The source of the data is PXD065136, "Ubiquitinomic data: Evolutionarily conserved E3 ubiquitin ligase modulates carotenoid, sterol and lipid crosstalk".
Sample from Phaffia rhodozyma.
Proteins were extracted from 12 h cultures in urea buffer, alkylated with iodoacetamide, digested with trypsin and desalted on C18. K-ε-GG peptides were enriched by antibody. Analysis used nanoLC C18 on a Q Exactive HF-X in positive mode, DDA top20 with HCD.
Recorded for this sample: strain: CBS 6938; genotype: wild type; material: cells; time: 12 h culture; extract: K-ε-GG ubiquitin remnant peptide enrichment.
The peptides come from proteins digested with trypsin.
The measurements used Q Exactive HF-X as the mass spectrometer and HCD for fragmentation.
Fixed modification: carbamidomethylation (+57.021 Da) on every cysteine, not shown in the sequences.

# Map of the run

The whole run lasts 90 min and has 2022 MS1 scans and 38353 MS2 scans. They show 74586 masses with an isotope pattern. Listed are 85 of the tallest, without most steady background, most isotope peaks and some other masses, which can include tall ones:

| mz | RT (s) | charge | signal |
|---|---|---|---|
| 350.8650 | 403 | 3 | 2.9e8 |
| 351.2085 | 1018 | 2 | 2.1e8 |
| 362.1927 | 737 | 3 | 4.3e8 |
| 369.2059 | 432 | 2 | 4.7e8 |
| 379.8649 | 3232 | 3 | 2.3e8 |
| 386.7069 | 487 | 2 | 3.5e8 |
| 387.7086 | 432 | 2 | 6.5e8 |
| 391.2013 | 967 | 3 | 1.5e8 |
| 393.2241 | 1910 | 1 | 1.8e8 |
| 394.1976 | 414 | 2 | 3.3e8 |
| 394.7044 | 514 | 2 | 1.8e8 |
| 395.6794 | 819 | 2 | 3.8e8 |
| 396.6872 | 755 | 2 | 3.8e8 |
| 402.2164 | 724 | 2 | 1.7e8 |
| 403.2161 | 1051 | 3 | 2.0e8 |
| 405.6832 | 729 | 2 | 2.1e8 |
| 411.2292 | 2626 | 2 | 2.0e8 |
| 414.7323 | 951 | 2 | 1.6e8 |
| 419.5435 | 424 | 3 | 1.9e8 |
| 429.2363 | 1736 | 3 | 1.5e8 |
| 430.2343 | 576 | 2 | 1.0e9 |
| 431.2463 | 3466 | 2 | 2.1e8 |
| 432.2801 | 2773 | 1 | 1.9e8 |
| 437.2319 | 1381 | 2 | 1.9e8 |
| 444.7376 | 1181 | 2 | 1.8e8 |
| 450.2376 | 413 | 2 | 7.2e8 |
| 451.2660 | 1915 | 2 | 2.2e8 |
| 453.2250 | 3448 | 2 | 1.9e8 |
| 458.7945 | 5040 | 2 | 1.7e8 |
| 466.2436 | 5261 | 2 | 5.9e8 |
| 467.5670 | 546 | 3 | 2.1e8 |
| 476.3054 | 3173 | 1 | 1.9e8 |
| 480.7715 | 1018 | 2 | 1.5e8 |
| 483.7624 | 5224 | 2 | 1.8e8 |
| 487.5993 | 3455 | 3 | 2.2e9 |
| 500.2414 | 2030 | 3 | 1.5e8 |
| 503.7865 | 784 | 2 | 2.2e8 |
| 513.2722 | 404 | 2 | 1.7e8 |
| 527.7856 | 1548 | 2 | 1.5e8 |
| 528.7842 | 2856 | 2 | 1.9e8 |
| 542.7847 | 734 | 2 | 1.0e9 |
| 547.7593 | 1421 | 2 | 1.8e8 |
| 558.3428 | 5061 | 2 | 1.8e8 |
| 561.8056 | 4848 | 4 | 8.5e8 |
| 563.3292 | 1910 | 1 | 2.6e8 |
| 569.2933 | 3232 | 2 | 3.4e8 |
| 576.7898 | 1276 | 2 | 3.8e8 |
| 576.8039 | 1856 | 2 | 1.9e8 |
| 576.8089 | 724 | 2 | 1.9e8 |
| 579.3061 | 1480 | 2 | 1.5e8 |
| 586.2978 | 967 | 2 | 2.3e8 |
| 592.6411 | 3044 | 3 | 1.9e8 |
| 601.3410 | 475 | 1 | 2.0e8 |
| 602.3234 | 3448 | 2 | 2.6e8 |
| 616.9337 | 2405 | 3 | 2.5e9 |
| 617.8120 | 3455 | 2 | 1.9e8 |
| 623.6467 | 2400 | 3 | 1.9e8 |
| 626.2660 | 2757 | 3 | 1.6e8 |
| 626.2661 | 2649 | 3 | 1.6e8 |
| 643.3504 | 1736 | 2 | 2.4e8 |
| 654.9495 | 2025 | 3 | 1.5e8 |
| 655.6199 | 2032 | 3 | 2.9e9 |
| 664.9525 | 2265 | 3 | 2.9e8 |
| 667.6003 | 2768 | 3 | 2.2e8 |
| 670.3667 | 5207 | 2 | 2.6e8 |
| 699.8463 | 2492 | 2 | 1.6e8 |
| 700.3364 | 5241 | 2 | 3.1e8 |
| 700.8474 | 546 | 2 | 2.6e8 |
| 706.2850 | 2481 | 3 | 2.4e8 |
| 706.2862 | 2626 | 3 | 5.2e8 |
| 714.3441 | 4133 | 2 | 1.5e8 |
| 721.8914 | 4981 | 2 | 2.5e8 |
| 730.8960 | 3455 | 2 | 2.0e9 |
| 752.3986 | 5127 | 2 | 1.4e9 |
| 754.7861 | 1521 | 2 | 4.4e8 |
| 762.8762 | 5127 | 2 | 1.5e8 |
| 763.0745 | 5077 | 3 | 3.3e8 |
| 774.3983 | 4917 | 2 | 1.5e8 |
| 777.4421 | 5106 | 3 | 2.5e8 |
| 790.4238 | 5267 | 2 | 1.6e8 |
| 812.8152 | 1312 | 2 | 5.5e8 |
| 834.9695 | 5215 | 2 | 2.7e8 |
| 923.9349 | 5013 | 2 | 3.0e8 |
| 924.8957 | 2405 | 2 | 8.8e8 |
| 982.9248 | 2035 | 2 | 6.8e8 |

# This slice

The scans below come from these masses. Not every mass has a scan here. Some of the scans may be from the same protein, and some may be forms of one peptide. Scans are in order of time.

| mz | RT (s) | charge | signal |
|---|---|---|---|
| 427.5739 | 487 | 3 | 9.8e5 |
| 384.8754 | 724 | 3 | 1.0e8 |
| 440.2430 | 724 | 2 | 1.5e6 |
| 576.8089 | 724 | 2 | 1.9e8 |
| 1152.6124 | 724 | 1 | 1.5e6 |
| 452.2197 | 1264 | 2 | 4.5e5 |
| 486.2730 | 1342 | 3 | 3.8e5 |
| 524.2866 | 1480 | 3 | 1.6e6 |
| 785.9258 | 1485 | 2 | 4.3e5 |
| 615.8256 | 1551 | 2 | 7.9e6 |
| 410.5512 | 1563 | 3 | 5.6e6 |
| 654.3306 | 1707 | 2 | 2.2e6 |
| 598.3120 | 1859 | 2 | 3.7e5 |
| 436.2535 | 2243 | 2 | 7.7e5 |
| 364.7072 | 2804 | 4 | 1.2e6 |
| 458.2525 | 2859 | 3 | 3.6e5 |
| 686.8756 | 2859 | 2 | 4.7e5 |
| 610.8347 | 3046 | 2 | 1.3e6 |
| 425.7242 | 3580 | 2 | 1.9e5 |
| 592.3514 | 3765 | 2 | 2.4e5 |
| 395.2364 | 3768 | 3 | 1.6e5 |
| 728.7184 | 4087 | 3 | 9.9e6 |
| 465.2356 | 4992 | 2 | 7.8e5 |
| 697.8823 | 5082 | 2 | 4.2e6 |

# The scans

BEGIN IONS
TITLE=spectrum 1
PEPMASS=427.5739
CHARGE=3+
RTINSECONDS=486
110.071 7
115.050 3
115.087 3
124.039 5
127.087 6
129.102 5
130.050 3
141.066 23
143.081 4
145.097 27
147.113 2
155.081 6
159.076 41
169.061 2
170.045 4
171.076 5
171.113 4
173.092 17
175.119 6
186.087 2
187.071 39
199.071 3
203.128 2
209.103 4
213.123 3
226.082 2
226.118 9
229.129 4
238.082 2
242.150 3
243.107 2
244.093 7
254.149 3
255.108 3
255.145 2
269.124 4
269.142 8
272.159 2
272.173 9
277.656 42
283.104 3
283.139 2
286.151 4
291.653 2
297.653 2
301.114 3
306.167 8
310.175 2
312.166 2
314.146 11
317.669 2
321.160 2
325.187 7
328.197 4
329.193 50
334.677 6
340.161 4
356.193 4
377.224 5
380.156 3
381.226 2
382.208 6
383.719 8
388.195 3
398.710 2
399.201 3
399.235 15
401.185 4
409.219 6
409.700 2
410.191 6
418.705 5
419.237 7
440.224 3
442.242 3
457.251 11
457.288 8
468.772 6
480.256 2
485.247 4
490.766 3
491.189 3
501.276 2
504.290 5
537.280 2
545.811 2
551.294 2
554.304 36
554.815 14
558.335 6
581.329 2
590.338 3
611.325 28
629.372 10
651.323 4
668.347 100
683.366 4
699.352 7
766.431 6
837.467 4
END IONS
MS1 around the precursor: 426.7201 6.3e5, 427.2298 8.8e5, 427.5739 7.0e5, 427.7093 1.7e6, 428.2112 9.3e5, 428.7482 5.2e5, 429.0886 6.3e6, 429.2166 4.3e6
Proposed peptide: none found

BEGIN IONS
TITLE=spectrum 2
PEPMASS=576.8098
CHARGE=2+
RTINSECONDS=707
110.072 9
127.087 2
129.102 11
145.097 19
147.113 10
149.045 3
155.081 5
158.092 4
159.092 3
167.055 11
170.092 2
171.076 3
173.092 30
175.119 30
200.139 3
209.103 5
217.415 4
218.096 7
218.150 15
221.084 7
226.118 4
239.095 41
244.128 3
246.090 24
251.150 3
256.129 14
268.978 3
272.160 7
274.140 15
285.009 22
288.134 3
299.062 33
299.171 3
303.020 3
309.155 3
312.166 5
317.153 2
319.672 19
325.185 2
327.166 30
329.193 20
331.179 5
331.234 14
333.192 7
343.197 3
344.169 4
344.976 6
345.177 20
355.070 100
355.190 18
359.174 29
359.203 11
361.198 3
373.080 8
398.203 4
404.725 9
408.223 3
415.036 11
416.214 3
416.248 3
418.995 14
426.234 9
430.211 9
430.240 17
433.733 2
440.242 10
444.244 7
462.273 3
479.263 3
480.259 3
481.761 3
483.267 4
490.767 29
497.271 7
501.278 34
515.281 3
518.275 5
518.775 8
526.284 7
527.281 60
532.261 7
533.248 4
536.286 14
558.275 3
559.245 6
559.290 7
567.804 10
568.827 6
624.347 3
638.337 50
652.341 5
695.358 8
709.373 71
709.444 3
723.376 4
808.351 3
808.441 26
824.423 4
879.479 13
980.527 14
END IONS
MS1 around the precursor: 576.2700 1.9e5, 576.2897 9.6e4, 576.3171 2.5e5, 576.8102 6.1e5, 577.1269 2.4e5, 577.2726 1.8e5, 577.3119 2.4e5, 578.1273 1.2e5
Proposed peptide: TATAVAHATPGR
P(correct): 99%
Other candidates: nothing close
From: 40s ribosomal protein s16 (A0A0F7SWQ1, Phaffia rhodozyma)
Fragment assignments:
y1	175.119
y3	329.193
y4	430.240
y5	501.278
y6	638.337
y6^2	319.672
y7	709.373
y7^2	355.190
y8	808.441
y8^2	404.725
y9	879.479
y9^2	440.242
y10	980.527
y10^2	490.767
y11^2	526.284
b2	173.092
b3	274.140
b4	345.177
b5	444.244
b6	515.281
b7	652.341
b8	723.376
b9	824.423
y1-NH3	158.092
y3-NH3	312.166
y5-H2O	483.267
y10-H2O^2	481.761
b2-H2O	155.081
b3-H2O	256.129
b4-H2O	327.166
b5-H2O	426.234
b6-H2O	497.271
a2	145.097
a5	416.248
a7	624.347
precursor-H2O^2	567.804
int(AH)	209.103
int(ATA-H2O)	226.118
int(ATA)	244.128
int(TAV)	272.160
int(ATAV)	343.197
imm(H)	110.072

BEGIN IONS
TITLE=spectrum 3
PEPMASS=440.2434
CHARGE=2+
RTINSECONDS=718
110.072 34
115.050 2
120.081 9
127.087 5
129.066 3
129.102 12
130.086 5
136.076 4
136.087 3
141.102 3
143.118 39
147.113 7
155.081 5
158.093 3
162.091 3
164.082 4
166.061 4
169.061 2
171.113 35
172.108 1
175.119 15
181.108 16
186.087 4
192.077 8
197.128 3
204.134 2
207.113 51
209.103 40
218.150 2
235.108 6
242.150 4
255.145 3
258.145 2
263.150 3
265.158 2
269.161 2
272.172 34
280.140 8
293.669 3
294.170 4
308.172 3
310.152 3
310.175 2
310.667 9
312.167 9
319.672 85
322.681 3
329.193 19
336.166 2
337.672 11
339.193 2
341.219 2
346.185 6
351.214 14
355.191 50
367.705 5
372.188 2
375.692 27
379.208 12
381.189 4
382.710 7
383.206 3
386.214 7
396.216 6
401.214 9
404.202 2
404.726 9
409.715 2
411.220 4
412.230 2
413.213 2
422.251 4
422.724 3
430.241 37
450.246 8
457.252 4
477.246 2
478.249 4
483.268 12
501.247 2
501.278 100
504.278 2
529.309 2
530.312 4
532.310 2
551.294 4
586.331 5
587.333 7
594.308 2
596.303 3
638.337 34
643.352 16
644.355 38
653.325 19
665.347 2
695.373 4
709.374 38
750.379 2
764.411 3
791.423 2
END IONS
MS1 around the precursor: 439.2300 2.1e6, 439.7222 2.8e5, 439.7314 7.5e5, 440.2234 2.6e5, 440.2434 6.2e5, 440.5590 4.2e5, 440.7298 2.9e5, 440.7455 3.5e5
Relative to scan 2, the neutral mass is about 273.13 Da lighter. The two peak together, so the shorter may have broken off the longer in the ion source. Shared peaks include scan 2's y3, y4, y5, y6, y6^2, y7, y7^2 and y8^2. Moved by the same mass: scan 2's b5 to 171.113 (b2 here), b6 to 242.150 (b3 here), b7 to 379.208 (b4 here), b8 to 450.246 (b5 here), b9 to 551.294 (b6 here).
Proposed peptide: AVAHATPGR
P(correct): 98%
Other candidates: nothing close
From: 40s ribosomal protein s16 (A0A0F7SWQ1, Phaffia rhodozyma)
Fragment assignments:
y1	175.119
y3	329.193
y4	430.241
y5	501.278
y6	638.337
y6^2	319.672
y7	709.374
y7^2	355.191
y8^2	404.726
b2	171.113
b3	242.150
b4	379.208
b5	450.246
b6	551.294
y1-NH3	158.093
y3-NH3	312.167
y4-H2O	412.230
y4-NH3	413.213
y4-NH3^2	207.113
y5-H2O	483.268
y6-H2O^2	310.667
y7-H2O^2	346.185
y8-NH3	791.423
y8-NH3^2	396.216
a2	143.118
a4	351.214
a5	422.251
int(PG-CO)	127.087
int(PG)	155.081
int(AH-CO)	181.108
int(AH)	209.103
int(AHA)	280.140
int(VAH)	308.172
int(HAT)	310.152
int(AHAT)	381.189
imm(H)	110.072

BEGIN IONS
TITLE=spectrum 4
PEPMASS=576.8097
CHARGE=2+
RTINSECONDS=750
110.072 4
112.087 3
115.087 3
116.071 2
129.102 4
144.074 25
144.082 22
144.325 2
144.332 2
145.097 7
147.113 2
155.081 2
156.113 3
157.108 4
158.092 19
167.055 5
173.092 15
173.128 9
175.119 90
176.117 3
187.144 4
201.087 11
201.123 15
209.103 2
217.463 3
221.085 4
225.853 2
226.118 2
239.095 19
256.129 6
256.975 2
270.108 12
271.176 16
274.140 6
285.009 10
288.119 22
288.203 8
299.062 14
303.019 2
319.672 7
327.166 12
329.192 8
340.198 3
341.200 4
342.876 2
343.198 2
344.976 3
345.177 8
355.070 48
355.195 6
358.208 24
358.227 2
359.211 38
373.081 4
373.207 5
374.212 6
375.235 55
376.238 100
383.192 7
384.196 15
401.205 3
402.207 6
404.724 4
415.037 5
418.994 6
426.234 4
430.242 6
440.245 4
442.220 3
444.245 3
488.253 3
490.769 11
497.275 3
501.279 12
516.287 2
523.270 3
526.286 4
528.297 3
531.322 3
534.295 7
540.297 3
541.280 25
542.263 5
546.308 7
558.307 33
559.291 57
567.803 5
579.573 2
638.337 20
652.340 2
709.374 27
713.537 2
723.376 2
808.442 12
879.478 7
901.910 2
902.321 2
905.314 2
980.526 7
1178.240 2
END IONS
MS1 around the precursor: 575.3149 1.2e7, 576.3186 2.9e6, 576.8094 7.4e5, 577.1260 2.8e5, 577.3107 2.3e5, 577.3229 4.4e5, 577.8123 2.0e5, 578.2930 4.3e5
The same precursor as scan 2. The peaks in common include scan 2's y7^2, y8, y8^2, y9, y9^2, y10, y10^2 and y11^2.
Proposed peptide: TATAVAHATPGR
P(correct): 99%
Other candidates: nothing close
From: 40s ribosomal protein s16 (A0A0F7SWQ1, Phaffia rhodozyma)
Fragment assignments:
y1	175.119
y3	329.192
y4	430.242
y5	501.279
y6	638.337
y6^2	319.672
y7	709.374
y7^2	355.195
y8	808.442
y8^2	404.724
y9	879.478
y9^2	440.245
y10	980.526
y10^2	490.769
y11^2	526.286
b2	173.092
b3	274.140
b4	345.177
b5	444.245
b7	652.340
b8	723.376
y1-H2O	157.108
y1-NH3	158.092
b2-H2O	155.081
b3-H2O	256.129
b4-H2O	327.166
b5-H2O	426.234
b6-H2O	497.275
a2	145.097
precursor-H2O^2	567.803
int(ATAV)	343.198
imm(H)	110.072
imm(R-NH3)	112.087

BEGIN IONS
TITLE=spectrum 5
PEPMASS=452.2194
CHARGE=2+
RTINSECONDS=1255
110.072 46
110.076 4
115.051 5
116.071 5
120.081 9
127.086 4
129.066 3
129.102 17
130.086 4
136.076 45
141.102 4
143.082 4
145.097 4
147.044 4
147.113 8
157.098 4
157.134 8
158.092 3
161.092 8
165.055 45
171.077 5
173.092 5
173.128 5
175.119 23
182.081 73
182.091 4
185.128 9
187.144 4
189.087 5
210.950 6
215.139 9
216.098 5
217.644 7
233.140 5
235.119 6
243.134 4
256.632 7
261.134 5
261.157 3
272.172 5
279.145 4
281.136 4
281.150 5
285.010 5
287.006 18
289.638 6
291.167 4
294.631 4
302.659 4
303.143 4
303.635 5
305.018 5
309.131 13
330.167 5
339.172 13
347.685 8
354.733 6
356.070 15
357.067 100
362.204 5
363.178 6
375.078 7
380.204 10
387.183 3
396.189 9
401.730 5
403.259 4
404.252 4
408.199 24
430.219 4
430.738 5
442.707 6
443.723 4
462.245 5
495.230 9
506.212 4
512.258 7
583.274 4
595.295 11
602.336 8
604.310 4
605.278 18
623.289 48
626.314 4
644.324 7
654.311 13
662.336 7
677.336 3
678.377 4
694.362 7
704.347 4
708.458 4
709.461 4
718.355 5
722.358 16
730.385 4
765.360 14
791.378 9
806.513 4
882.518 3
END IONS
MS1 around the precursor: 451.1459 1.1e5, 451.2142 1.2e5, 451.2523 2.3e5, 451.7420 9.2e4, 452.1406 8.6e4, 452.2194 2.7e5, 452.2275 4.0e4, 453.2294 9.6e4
Proposed peptide: GGGHVSQVY
P(correct): 99%
Other candidates: nothing close
From: 40s ribosomal protein s16 (A0A0F7SWQ1, Phaffia rhodozyma)
Fragment assignments:
y1	182.081
y2	281.150
b2	115.051
b4	309.131
b5	408.199
b6	495.230
b7	623.289
b8	722.358
b7-H2O	605.278
b7-H2O^2	303.143
b7-NH3^2	303.635
b8-H2O	704.347
a4	281.136
a5	380.204
a7	595.295
a8	694.362
imm(H)	110.072
imm(Y)	136.076

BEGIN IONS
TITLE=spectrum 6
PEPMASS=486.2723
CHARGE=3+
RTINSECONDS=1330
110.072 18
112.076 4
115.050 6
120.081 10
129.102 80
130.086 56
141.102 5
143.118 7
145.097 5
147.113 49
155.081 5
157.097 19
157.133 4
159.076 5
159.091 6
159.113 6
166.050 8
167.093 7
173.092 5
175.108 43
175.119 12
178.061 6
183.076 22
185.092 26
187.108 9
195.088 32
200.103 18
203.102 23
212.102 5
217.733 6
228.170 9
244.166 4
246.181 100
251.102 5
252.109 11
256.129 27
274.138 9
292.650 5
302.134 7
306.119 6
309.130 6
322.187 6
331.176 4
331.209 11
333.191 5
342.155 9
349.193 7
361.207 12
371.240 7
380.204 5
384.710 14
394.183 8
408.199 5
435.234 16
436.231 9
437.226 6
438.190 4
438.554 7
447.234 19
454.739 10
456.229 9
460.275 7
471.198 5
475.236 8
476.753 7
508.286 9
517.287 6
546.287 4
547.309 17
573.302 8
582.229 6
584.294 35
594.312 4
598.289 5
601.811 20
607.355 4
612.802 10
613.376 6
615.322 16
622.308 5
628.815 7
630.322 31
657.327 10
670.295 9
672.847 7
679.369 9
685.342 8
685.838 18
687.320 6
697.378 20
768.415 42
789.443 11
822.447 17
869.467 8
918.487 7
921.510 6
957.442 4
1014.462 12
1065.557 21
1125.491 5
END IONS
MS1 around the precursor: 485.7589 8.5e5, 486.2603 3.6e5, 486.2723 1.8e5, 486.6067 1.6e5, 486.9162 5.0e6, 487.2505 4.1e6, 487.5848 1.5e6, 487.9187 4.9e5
Proposed peptide: VKGGGHVSQVYAVR
P(correct): 90%
Other candidates: nothing close
From: 40s ribosomal protein s16 (A0A0F7SWQ1, Phaffia rhodozyma)
Fragment assignments:
y1	175.119
y4	508.286
y5	607.355
y7	822.447
y8	921.510
y12^2	615.322
y13^2	679.369
b2	228.170
imm(H)	110.072
Probably mixed in: TTALHNWK/2 at m/z 485.76, with y1 147.113, b2 203.102, b3 274.138, y2 333.191, y3 447.234, y4 584.294, y5 697.378, y6 768.415, y7 869.467

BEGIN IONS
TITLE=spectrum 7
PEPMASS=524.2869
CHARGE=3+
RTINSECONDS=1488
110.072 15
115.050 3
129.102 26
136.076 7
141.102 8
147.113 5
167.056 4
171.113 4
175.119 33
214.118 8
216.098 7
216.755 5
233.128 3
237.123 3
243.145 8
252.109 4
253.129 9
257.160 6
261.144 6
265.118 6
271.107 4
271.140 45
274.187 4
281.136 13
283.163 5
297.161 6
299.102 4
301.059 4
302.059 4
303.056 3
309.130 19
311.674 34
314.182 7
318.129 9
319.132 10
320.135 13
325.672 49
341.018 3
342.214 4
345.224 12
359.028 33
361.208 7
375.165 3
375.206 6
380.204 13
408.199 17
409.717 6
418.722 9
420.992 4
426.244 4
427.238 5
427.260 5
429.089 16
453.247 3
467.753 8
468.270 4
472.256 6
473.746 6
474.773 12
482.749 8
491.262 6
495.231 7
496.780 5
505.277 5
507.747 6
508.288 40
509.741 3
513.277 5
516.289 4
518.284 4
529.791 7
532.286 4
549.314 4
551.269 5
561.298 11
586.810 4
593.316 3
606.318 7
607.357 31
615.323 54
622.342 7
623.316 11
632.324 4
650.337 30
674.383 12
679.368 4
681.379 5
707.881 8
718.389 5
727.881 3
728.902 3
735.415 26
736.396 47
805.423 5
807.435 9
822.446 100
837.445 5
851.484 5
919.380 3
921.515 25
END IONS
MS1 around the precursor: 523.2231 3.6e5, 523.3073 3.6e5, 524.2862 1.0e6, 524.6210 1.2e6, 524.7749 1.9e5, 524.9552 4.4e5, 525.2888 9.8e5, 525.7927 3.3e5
Relative to scan 6, this peptide measures about 114.04 Da heavier. The peaks in common include scan 6's y1, y4, y5, y7, y8 and y12^2. Moved by the same mass, divided by the ion's charge: that scan's b2 to 342.214, y13^2 to 736.396.
Proposed peptide: VK[+114.0429]GGGHVSQVYAVR
P(correct): 99%
Other candidates: nothing close
From: 40s ribosomal protein s16 (A0A0F7SWQ1, Phaffia rhodozyma)
Fragment assignments:
y1	175.119
y2	274.187
y3	345.224
y4	508.288
y5	607.357
y6	735.415
y7	822.446
y8	921.515
y9^2	529.791
y11^2	586.810
y12^2	615.323
y13^2	736.396
b2	342.214
b5	513.277
b6	650.337
b6^2	325.672
b7^2	375.206
b8^2	418.722
b9^2	482.749
b10^2	532.286
y2-NH3	257.160
y4-NH3	491.262
y6-NH3	718.389
y7-NH3	805.423
y12-H2O^2	606.318
y13-NH3^2	727.881
b6-H2O	632.324
b8-H2O^2	409.717
b9-H2O^2	473.746
a6	622.342
precursor-H2O^3	518.284
int(GG)	115.050
int(AV)	171.113
int(SQ)	216.098
int(GGH)	252.109
int(GGGH)	309.130
imm(H)	110.072
imm(Y)	136.076

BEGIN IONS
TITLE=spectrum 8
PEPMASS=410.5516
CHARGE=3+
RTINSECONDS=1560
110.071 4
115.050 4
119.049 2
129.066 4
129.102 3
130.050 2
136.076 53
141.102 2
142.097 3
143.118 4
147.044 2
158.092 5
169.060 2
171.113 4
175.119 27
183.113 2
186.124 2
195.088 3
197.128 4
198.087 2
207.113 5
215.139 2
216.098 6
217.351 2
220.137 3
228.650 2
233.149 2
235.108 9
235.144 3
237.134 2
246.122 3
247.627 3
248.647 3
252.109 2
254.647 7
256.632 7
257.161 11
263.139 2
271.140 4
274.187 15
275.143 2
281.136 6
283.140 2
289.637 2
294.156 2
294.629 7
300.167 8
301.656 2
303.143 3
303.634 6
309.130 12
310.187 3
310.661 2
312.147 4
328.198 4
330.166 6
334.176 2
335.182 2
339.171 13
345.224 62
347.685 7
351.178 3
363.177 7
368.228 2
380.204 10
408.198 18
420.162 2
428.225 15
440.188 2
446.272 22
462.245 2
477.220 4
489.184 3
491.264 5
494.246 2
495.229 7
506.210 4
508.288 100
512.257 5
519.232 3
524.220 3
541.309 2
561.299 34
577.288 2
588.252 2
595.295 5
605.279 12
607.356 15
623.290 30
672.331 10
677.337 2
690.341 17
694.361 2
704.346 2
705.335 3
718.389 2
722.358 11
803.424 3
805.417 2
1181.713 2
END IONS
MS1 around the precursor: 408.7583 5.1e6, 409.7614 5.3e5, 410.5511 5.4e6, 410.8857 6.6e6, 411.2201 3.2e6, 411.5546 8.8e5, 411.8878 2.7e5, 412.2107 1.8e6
Compared with scan 6, this peptide measures about 227.16 Da lighter. Shared peaks include that scan's y1, y4 and y5.
Proposed peptide: GGGHVSQVYAVR
P(correct): 99%
Other candidates: nothing close
From: 40s ribosomal protein s16 (A0A0F7SWQ1, Phaffia rhodozyma)
Fragment assignments:
y1	175.119
y2	274.187
y3	345.224
y4	508.288
y4^2	254.647
y5	607.356
b2	115.050
b4	309.130
b5	408.198
b6	495.229
b7	623.290
b7^2	312.147
b8	722.358
y1-NH3	158.092
y2-NH3	257.161
y3-NH3	328.198
y4-NH3	491.264
y6-NH3	718.389
y7-NH3	805.417
b6-H2O	477.220
b7-H2O	605.279
b7-H2O^2	303.143
b7-NH3^2	303.634
b8-H2O	704.346
b8-NH3	705.335
a4	281.136
a5	380.204
a7	595.295
a8	694.361
int(AV-CO)	143.118
int(AV)	171.113
int(GH)	195.088
int(SQ-H2O)	198.087
int(YA-CO)	207.113
int(SQ)	216.098
int(YA)	235.108
int(VY-CO)	235.144
int(HV)	237.134
int(GGH)	252.109
int(VY)	263.139
int(GHV)	294.156
int(VYA)	334.176
int(GGHV)	351.178
imm(H)	110.071
imm(Y)	136.076

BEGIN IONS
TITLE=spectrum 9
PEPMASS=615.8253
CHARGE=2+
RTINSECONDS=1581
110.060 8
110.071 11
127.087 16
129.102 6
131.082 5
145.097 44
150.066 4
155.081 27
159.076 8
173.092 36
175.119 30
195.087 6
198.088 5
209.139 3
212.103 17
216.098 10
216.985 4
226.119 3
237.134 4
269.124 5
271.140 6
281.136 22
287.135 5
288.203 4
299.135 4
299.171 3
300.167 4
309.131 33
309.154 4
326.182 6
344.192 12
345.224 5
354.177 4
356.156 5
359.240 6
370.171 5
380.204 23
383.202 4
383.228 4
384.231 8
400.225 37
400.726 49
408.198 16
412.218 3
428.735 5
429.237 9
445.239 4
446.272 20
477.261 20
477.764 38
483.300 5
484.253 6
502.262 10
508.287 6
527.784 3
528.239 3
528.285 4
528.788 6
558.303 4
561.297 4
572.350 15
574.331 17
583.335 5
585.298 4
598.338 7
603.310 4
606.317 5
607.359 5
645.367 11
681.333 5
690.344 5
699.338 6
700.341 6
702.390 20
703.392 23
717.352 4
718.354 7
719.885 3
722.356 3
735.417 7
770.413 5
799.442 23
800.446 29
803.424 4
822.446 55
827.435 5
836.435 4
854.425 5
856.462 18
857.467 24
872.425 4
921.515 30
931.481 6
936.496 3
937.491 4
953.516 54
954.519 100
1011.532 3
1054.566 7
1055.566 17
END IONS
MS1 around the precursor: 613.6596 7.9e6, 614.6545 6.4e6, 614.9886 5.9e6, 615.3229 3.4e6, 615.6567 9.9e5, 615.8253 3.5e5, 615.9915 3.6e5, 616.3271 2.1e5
Proposed peptide: GGGHVSQVYAVR via the M+1 peak
P(correct): 99%
Other candidates: nothing close
From: 40s ribosomal protein s16 (A0A0F7SWQ1, Phaffia rhodozyma)
Fragment assignments:
y1	175.119
y3	345.224
y4	508.287
y5	607.359
y6	735.417
y7	822.446
y8	921.515
y10^2	558.303
b4	309.131
b5	408.198
b8	722.356
a4	281.136
a5	380.204
precursor-H2O^2	606.317
imm(H)	110.071

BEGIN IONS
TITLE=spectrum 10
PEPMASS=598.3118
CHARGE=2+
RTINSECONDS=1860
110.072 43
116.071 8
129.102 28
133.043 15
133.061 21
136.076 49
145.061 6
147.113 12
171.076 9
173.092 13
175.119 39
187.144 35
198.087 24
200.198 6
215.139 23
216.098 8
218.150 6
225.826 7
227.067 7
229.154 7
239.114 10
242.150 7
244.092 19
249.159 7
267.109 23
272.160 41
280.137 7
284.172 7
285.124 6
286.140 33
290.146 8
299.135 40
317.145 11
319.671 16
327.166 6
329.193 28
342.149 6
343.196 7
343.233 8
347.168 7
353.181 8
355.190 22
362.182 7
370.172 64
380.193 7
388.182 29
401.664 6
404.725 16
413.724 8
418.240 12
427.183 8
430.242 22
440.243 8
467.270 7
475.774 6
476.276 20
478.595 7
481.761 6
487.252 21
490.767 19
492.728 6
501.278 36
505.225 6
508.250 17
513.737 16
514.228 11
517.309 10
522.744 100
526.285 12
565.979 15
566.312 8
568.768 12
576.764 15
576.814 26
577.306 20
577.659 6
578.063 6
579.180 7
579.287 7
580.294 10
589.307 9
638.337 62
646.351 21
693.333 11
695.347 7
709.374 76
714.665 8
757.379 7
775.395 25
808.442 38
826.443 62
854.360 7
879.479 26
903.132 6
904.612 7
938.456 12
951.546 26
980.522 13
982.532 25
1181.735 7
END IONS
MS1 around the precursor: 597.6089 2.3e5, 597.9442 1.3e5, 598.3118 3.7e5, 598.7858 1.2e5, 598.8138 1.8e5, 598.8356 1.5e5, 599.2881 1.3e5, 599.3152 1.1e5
Relative to scan 2, this peptide measures about 43.00 Da heavier. The peaks in common include that scan's y7^2, y8, y8^2, y9, y9^2, y10, y10^2 and y11^2. Moved by the same mass: that scan's b2 to 216.098, b3 to 317.145, b4 to 388.182, b5 to 487.252, b7 to 695.347.
Proposed peptide: [+43.0058]-TATAVAHATPGR
P(correct): 90%
Other candidates: nothing close
From: 40s ribosomal protein s16 (A0A0F7SWQ1, Phaffia rhodozyma)
Fragment assignments:
y1	175.119
y3	329.193
y4	430.242
y5	501.278
y6	638.337
y6^2	319.671
y7	709.374
y7^2	355.190
y8	808.442
y8^2	404.725
y9	879.479
y9^2	440.243
y10	980.522
y10^2	490.767
y11^2	526.285
b1	145.061
b2	216.098
b3	317.145
b4	388.182
b5	487.252
b7	695.347
y10-H2O^2	481.761
b2-H2O	198.087
b3-H2O	299.135
b4-H2O	370.172
precursor-H2O^2	589.307
int(AVA)	242.150
int(TAV)	272.160
int(ATPG)	327.166
int(ATAV)	343.196
imm(H)	110.072

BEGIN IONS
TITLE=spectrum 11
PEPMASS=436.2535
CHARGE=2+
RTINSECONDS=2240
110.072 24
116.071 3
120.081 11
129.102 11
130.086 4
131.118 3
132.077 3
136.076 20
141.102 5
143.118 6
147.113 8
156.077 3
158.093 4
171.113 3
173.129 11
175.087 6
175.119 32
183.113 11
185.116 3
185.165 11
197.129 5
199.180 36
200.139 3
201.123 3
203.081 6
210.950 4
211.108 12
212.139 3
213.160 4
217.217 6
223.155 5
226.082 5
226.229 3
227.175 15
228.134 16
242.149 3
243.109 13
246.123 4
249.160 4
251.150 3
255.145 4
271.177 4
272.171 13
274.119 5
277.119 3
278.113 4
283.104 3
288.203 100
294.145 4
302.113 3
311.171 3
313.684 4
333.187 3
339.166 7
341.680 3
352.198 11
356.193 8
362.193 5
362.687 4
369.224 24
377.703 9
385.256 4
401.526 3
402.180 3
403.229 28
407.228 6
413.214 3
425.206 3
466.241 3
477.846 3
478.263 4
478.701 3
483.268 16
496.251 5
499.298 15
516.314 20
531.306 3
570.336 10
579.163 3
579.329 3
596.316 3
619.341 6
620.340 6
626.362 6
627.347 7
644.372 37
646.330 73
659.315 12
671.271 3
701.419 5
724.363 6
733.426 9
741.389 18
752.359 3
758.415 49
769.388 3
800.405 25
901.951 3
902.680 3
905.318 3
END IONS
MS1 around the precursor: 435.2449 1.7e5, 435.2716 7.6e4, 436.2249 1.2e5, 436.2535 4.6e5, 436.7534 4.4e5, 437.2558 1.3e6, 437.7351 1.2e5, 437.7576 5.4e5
Proposed peptide: INQIDIR
P(correct): 99%
Other candidates: nothing close
From: 40s ribosomal protein s16 (A0A0F7SWQ1, Phaffia rhodozyma)
Fragment assignments:
y1	175.119
y2	288.203
y3	403.229
y4	516.314
y5	644.372
y6	758.415
b2	228.134
b3	356.193
y1-NH3	158.093
y2-NH3	271.177
y5-H2O	626.362
y5-NH3	627.347
y5-H2O^2	313.684
y6-NH3	741.389
b2-NH3	211.108
b3-NH3	339.166
a2	200.139

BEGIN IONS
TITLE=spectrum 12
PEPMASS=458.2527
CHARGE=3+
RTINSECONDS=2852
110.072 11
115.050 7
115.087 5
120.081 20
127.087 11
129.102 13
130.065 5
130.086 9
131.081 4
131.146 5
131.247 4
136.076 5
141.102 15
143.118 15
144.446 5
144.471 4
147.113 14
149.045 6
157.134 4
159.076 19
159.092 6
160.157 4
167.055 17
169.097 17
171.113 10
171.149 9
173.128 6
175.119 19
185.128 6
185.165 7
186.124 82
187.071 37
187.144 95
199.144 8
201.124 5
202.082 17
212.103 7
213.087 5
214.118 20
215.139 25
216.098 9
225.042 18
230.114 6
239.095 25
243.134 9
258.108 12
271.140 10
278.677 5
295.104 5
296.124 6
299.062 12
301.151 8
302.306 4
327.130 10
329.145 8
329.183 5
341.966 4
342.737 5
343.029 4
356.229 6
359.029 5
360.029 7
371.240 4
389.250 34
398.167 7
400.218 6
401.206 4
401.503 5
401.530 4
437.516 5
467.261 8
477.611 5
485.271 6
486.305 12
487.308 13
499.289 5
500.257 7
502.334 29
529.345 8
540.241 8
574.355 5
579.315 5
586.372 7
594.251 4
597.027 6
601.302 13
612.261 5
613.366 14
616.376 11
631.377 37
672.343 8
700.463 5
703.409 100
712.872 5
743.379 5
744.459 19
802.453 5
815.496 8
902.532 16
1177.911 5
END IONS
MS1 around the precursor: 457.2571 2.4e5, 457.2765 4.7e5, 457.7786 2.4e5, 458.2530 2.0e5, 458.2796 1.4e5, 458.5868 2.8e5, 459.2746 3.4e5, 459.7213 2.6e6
Proposed peptide: NVDAASALEIK[+114.0429]K
P(correct): 99%
Other candidates: nothing close
From: 40s ribosomal protein s16 (A0A0F7SWQ1, Phaffia rhodozyma)
Fragment assignments:
y1	147.113
y2	389.250
y3	502.334
y4	631.377
y5	744.459
y6	815.496
y7	902.532
b2	214.118
b3	329.145
y1-H2O	129.102
y1-NH3	130.086
y2-H2O	371.240
y4-H2O	613.366
b6-H2O	540.241
b7-NH3	612.261
a2	186.124
a3	301.151
int(AAS-H2O)	212.103
int(AAS)	230.114
int(DAA)	258.108
int(SALE)	401.206
int(EIK[+114.0429]-H2O)	467.261
int(EIK[+114.0429])	485.271

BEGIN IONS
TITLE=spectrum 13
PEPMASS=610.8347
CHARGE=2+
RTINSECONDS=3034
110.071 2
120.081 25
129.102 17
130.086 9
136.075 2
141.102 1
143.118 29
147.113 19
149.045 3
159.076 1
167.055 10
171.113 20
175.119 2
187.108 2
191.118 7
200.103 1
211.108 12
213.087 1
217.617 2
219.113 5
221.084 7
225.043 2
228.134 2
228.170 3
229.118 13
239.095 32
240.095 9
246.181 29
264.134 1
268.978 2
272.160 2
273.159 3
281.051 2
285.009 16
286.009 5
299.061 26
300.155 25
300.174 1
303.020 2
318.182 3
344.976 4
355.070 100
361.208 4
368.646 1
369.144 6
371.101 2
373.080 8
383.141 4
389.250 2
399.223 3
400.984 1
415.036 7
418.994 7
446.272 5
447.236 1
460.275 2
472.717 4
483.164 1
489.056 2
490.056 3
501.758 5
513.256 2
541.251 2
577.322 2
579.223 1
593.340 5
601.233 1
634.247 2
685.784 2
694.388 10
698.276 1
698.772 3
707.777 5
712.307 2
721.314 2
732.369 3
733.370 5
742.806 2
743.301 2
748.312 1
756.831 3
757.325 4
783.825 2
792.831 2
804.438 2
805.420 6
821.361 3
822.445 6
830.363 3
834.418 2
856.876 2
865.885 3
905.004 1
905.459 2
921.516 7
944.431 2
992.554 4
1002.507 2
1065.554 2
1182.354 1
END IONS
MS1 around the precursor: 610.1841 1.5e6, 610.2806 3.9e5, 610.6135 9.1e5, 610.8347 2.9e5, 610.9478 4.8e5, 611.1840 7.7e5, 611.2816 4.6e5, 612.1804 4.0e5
Proposed peptide: [+42.0106]-SVAVQTFGK[+114.0429]K
P(correct): 99%
Other candidates: nothing close
From: 40s ribosomal protein s16 (A0A0F7SWQ1, Phaffia rhodozyma)
Fragment assignments:
y1	147.113
y2	389.250
y3	446.272
y4	593.340
y5	694.388
y6	822.445
y7	921.516
y8	992.554
b2	229.118
b3	300.155
b4	399.223
y1-H2O	129.102
y1-NH3	130.086
y6-H2O	804.438
y6-NH3	805.420
b2-H2O	211.108
a3	272.160
int(FGK[+114.0429])	447.236
imm(F)	120.081

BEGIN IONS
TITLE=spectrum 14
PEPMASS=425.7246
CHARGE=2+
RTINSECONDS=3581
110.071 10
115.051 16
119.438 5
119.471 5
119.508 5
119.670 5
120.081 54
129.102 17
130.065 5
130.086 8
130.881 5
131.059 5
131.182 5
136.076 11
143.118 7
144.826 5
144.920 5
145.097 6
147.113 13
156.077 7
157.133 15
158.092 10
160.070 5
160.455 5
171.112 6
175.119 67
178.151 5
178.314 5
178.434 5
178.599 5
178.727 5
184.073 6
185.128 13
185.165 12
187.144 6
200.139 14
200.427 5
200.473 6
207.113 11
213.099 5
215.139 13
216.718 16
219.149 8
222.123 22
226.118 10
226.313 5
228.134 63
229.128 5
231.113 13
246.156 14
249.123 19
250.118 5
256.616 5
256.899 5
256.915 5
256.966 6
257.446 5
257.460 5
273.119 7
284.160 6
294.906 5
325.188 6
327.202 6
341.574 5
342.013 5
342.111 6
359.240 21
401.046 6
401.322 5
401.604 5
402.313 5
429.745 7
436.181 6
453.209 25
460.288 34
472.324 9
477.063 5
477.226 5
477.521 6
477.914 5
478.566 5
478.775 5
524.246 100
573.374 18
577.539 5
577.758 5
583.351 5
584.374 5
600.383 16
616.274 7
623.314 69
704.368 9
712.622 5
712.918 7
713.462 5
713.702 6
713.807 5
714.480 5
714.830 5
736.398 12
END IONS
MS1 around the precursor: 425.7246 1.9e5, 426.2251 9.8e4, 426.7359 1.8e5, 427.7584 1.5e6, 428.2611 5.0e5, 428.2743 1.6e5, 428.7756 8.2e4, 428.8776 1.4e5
Proposed peptide: [+43.0058]-ALVAYDR
P(correct): 90%
Other candidates: nothing close
From: 40s ribosomal protein s16 (A0A0F7SWQ1, Phaffia rhodozyma)
Fragment assignments:
y1	175.119
y3	453.209
y4	524.246
y5	623.314
y6	736.398
b1	115.051
b2	228.134
b3	327.202
y1-NH3	158.092
y2-NH3	273.119
y3-NH3	436.181
a2	200.139
imm(Y)	136.076

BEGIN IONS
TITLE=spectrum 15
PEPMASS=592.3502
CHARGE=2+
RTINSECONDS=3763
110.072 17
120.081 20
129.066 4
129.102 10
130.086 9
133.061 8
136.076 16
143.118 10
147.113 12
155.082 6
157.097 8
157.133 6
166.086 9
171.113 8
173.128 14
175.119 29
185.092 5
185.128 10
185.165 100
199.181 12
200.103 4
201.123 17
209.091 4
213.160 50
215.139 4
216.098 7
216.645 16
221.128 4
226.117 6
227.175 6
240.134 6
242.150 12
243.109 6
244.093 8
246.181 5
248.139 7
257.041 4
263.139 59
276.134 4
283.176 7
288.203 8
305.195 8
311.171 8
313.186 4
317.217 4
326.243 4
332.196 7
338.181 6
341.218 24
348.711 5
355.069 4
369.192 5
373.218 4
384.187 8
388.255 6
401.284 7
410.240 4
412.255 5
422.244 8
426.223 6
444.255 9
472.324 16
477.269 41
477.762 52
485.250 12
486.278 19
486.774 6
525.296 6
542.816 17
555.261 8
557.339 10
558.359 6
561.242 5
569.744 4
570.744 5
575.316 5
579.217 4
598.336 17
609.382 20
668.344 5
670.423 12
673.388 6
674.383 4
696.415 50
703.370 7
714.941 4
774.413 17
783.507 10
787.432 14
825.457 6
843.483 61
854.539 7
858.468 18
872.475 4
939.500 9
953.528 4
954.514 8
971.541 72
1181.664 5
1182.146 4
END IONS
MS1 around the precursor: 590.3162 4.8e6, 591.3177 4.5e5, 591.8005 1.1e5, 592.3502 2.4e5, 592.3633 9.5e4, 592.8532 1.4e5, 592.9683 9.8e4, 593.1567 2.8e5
Proposed peptide: VIQFSHAILR
P(correct): 99%
Other candidates: nothing close
From: dynamin GTPase (A0A0F7SU76, Phaffia rhodozyma)
Fragment assignments:
y1	175.119
y2	288.203
y3	401.284
y4	472.324
y5	609.382
y5^2	305.195
y6	696.415
y6^2	348.711
y7	843.483
y7^2	422.244
y8	971.541
y8^2	486.278
y9^2	542.816
b2	213.160
b3	341.218
b5	575.316
y8-H2O	953.528
y8-NH3	954.514
y8-H2O^2	477.269
y8-NH3^2	477.762
a2	185.165
int(AI-CO)	157.133
int(AI)	185.128
int(IL-CO)	199.181
int(IL)	227.175
int(IQ)	242.150
int(QF-CO)	248.139
int(QF)	276.134
imm(H)	110.072
imm(F)	120.081
Probably mixed in: DQNQVLFYR/2 at m/z 591.80, with b2 244.093, y2 338.181, y3 485.250, y4 598.336, y6 825.457, y7 939.500

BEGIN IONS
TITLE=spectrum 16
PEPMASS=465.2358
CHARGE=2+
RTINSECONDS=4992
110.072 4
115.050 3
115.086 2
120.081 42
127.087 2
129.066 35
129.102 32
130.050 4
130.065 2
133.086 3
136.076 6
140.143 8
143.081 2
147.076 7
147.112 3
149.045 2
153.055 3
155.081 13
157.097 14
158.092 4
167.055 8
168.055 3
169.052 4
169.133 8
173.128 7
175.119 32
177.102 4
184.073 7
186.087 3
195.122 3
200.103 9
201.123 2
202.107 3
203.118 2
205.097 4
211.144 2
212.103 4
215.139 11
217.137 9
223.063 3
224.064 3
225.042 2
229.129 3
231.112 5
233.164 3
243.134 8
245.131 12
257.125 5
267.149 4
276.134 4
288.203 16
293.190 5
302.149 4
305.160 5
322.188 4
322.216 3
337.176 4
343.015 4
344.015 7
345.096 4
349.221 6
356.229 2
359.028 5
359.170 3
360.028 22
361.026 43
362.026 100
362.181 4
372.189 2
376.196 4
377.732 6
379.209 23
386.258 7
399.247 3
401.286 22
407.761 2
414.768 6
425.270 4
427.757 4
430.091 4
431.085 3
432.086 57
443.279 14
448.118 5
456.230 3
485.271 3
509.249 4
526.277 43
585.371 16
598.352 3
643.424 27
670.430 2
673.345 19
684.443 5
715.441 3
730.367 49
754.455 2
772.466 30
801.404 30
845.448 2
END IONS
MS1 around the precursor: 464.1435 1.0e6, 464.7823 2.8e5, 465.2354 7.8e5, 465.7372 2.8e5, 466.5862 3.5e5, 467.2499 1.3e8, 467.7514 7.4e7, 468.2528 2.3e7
Proposed peptide: GAAGFFGFR
P(correct): 99%
Other candidates: nothing close
From: dynamin GTPase (A0A0F7SU76, Phaffia rhodozyma)
Fragment assignments:
y1	175.119
y2	322.188
y3	379.209
y4	526.277
y5	673.345
y5^2	337.176
y6	730.367
y7	801.404
b2	129.066
b3	200.103
b4	257.125
y1-NH3	158.092
y2-NH3	305.160
y3-NH3	362.181
y4-NH3	509.249
a4	229.129
precursor-H2O^2	456.230
int(AGF)	276.134
imm(F)	120.081

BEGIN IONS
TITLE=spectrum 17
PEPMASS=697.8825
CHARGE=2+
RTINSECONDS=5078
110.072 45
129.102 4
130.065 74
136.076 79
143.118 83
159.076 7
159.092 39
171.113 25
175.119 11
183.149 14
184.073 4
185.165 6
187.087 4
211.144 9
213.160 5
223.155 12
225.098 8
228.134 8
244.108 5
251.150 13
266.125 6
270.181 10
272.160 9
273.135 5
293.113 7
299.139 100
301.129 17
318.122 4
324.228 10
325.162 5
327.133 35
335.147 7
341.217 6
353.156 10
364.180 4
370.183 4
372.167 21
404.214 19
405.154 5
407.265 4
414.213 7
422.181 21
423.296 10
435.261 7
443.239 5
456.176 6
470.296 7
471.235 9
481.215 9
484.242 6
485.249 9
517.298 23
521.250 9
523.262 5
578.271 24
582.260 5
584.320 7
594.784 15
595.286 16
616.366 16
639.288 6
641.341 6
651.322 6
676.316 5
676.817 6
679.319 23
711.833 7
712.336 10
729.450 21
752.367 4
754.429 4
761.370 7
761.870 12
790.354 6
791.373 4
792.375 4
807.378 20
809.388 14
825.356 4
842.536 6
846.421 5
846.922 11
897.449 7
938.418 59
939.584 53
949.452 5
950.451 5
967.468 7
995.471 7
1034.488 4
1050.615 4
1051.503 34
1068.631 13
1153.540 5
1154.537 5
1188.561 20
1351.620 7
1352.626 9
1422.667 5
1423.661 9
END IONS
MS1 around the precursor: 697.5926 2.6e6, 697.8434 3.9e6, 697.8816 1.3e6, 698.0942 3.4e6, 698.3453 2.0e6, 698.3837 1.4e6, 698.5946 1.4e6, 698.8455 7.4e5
Proposed peptide: YYEPILVIGAEK
P(correct): 99%
Other candidates: nothing close
From: 40s ribosomal protein s16 (A0A0F7SWQ1, Phaffia rhodozyma)
Fragment assignments:
y4	404.214
y5	517.298
y6	616.366
y7	729.450
y8	842.536
y9	939.584
y9^2	470.296
y10	1068.631
b2	327.133
b3	456.176
y1-H2O	129.102
y10-H2O	1050.615
a2	299.139
int(VIG)	270.181
int(PIL)	324.228
int(VIGA)	341.217
int(PILV)	423.296
imm(Y)	136.076
Probably mixed in: GLGASHQTGWTGLVAYHIMQTGVSCR/4 at m/z 697.59, with b2 171.113, y1 175.119, b3 228.134, y2 335.147, y3 422.181, y4 521.250, b6 523.262, y5 578.271, b7 651.322, y6 679.319, b8 752.367, y7 807.378, b9 809.388, y8 938.418, b10 995.471, y9 1051.503, b12 1153.540, y10 1188.561, y11 1351.620, y12 1422.667

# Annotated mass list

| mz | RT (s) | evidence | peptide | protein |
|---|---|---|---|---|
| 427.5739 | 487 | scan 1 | unlabelled | - |
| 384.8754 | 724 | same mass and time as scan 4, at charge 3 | TATAVAHATPGR | 40s ribosomal protein s16 (A0A0F7SWQ1) |
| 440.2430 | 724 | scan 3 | AVAHATPGR | 40s ribosomal protein s16 (A0A0F7SWQ1) |
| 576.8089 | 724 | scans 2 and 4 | TATAVAHATPGR | 40s ribosomal protein s16 (A0A0F7SWQ1) |
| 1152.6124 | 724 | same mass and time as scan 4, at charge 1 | TATAVAHATPGR | 40s ribosomal protein s16 (A0A0F7SWQ1) |
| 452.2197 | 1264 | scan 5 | GGGHVSQVY | 40s ribosomal protein s16 (A0A0F7SWQ1) |
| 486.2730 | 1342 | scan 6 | VKGGGHVSQVYAVR | 40s ribosomal protein s16 (A0A0F7SWQ1) |
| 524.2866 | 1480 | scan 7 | VK[+114.0429]GGGHVSQVYAVR | 40s ribosomal protein s16 (A0A0F7SWQ1) |
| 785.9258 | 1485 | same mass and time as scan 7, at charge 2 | VK[+114.0429]GGGHVSQVYAVR | 40s ribosomal protein s16 (A0A0F7SWQ1) |
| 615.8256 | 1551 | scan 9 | GGGHVSQVYAVR via the M+1 peak | 40s ribosomal protein s16 (A0A0F7SWQ1) |
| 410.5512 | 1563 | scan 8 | GGGHVSQVYAVR | 40s ribosomal protein s16 (A0A0F7SWQ1) |
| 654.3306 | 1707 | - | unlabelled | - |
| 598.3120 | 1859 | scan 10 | [+43.0058]-TATAVAHATPGR | 40s ribosomal protein s16 (A0A0F7SWQ1) |
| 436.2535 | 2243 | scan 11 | INQIDIR | 40s ribosomal protein s16 (A0A0F7SWQ1) |
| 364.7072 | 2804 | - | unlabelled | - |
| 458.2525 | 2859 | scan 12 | NVDAASALEIK[+114.0429]K | 40s ribosomal protein s16 (A0A0F7SWQ1) |
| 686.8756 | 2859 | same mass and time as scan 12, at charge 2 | NVDAASALEIK[+114.0429]K | 40s ribosomal protein s16 (A0A0F7SWQ1) |
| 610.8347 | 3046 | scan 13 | [+42.0106]-SVAVQTFGK[+114.0429]K | 40s ribosomal protein s16 (A0A0F7SWQ1) |
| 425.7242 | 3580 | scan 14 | [+43.0058]-ALVAYDR | 40s ribosomal protein s16 (A0A0F7SWQ1) |
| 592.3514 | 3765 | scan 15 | VIQFSHAILR | dynamin GTPase (A0A0F7SU76) |
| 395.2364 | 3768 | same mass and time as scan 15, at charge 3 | VIQFSHAILR | dynamin GTPase (A0A0F7SU76) |
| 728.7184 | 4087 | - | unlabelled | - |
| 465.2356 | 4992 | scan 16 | GAAGFFGFR | dynamin GTPase (A0A0F7SU76) |
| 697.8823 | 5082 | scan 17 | YYEPILVIGAEK | 40s ribosomal protein s16 (A0A0F7SWQ1) |

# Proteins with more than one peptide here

- Scans 2, 3, 4, 5, 6, 7, 8, 9, 10, 11, 12, 13, 14 and 17: 10 peptides of 40s ribosomal protein s16 (A0A0F7SWQ1, Phaffia rhodozyma). These scans cover residues 2-11, 13-24, 46-64, 67-80 and 94-112 of its 141 residues.
- Scans 15 and 16: 2 peptides of dynamin GTPase (A0A0F7SU76, Phaffia rhodozyma). These scans cover residues 688-697 and 942-950 of its 951 residues.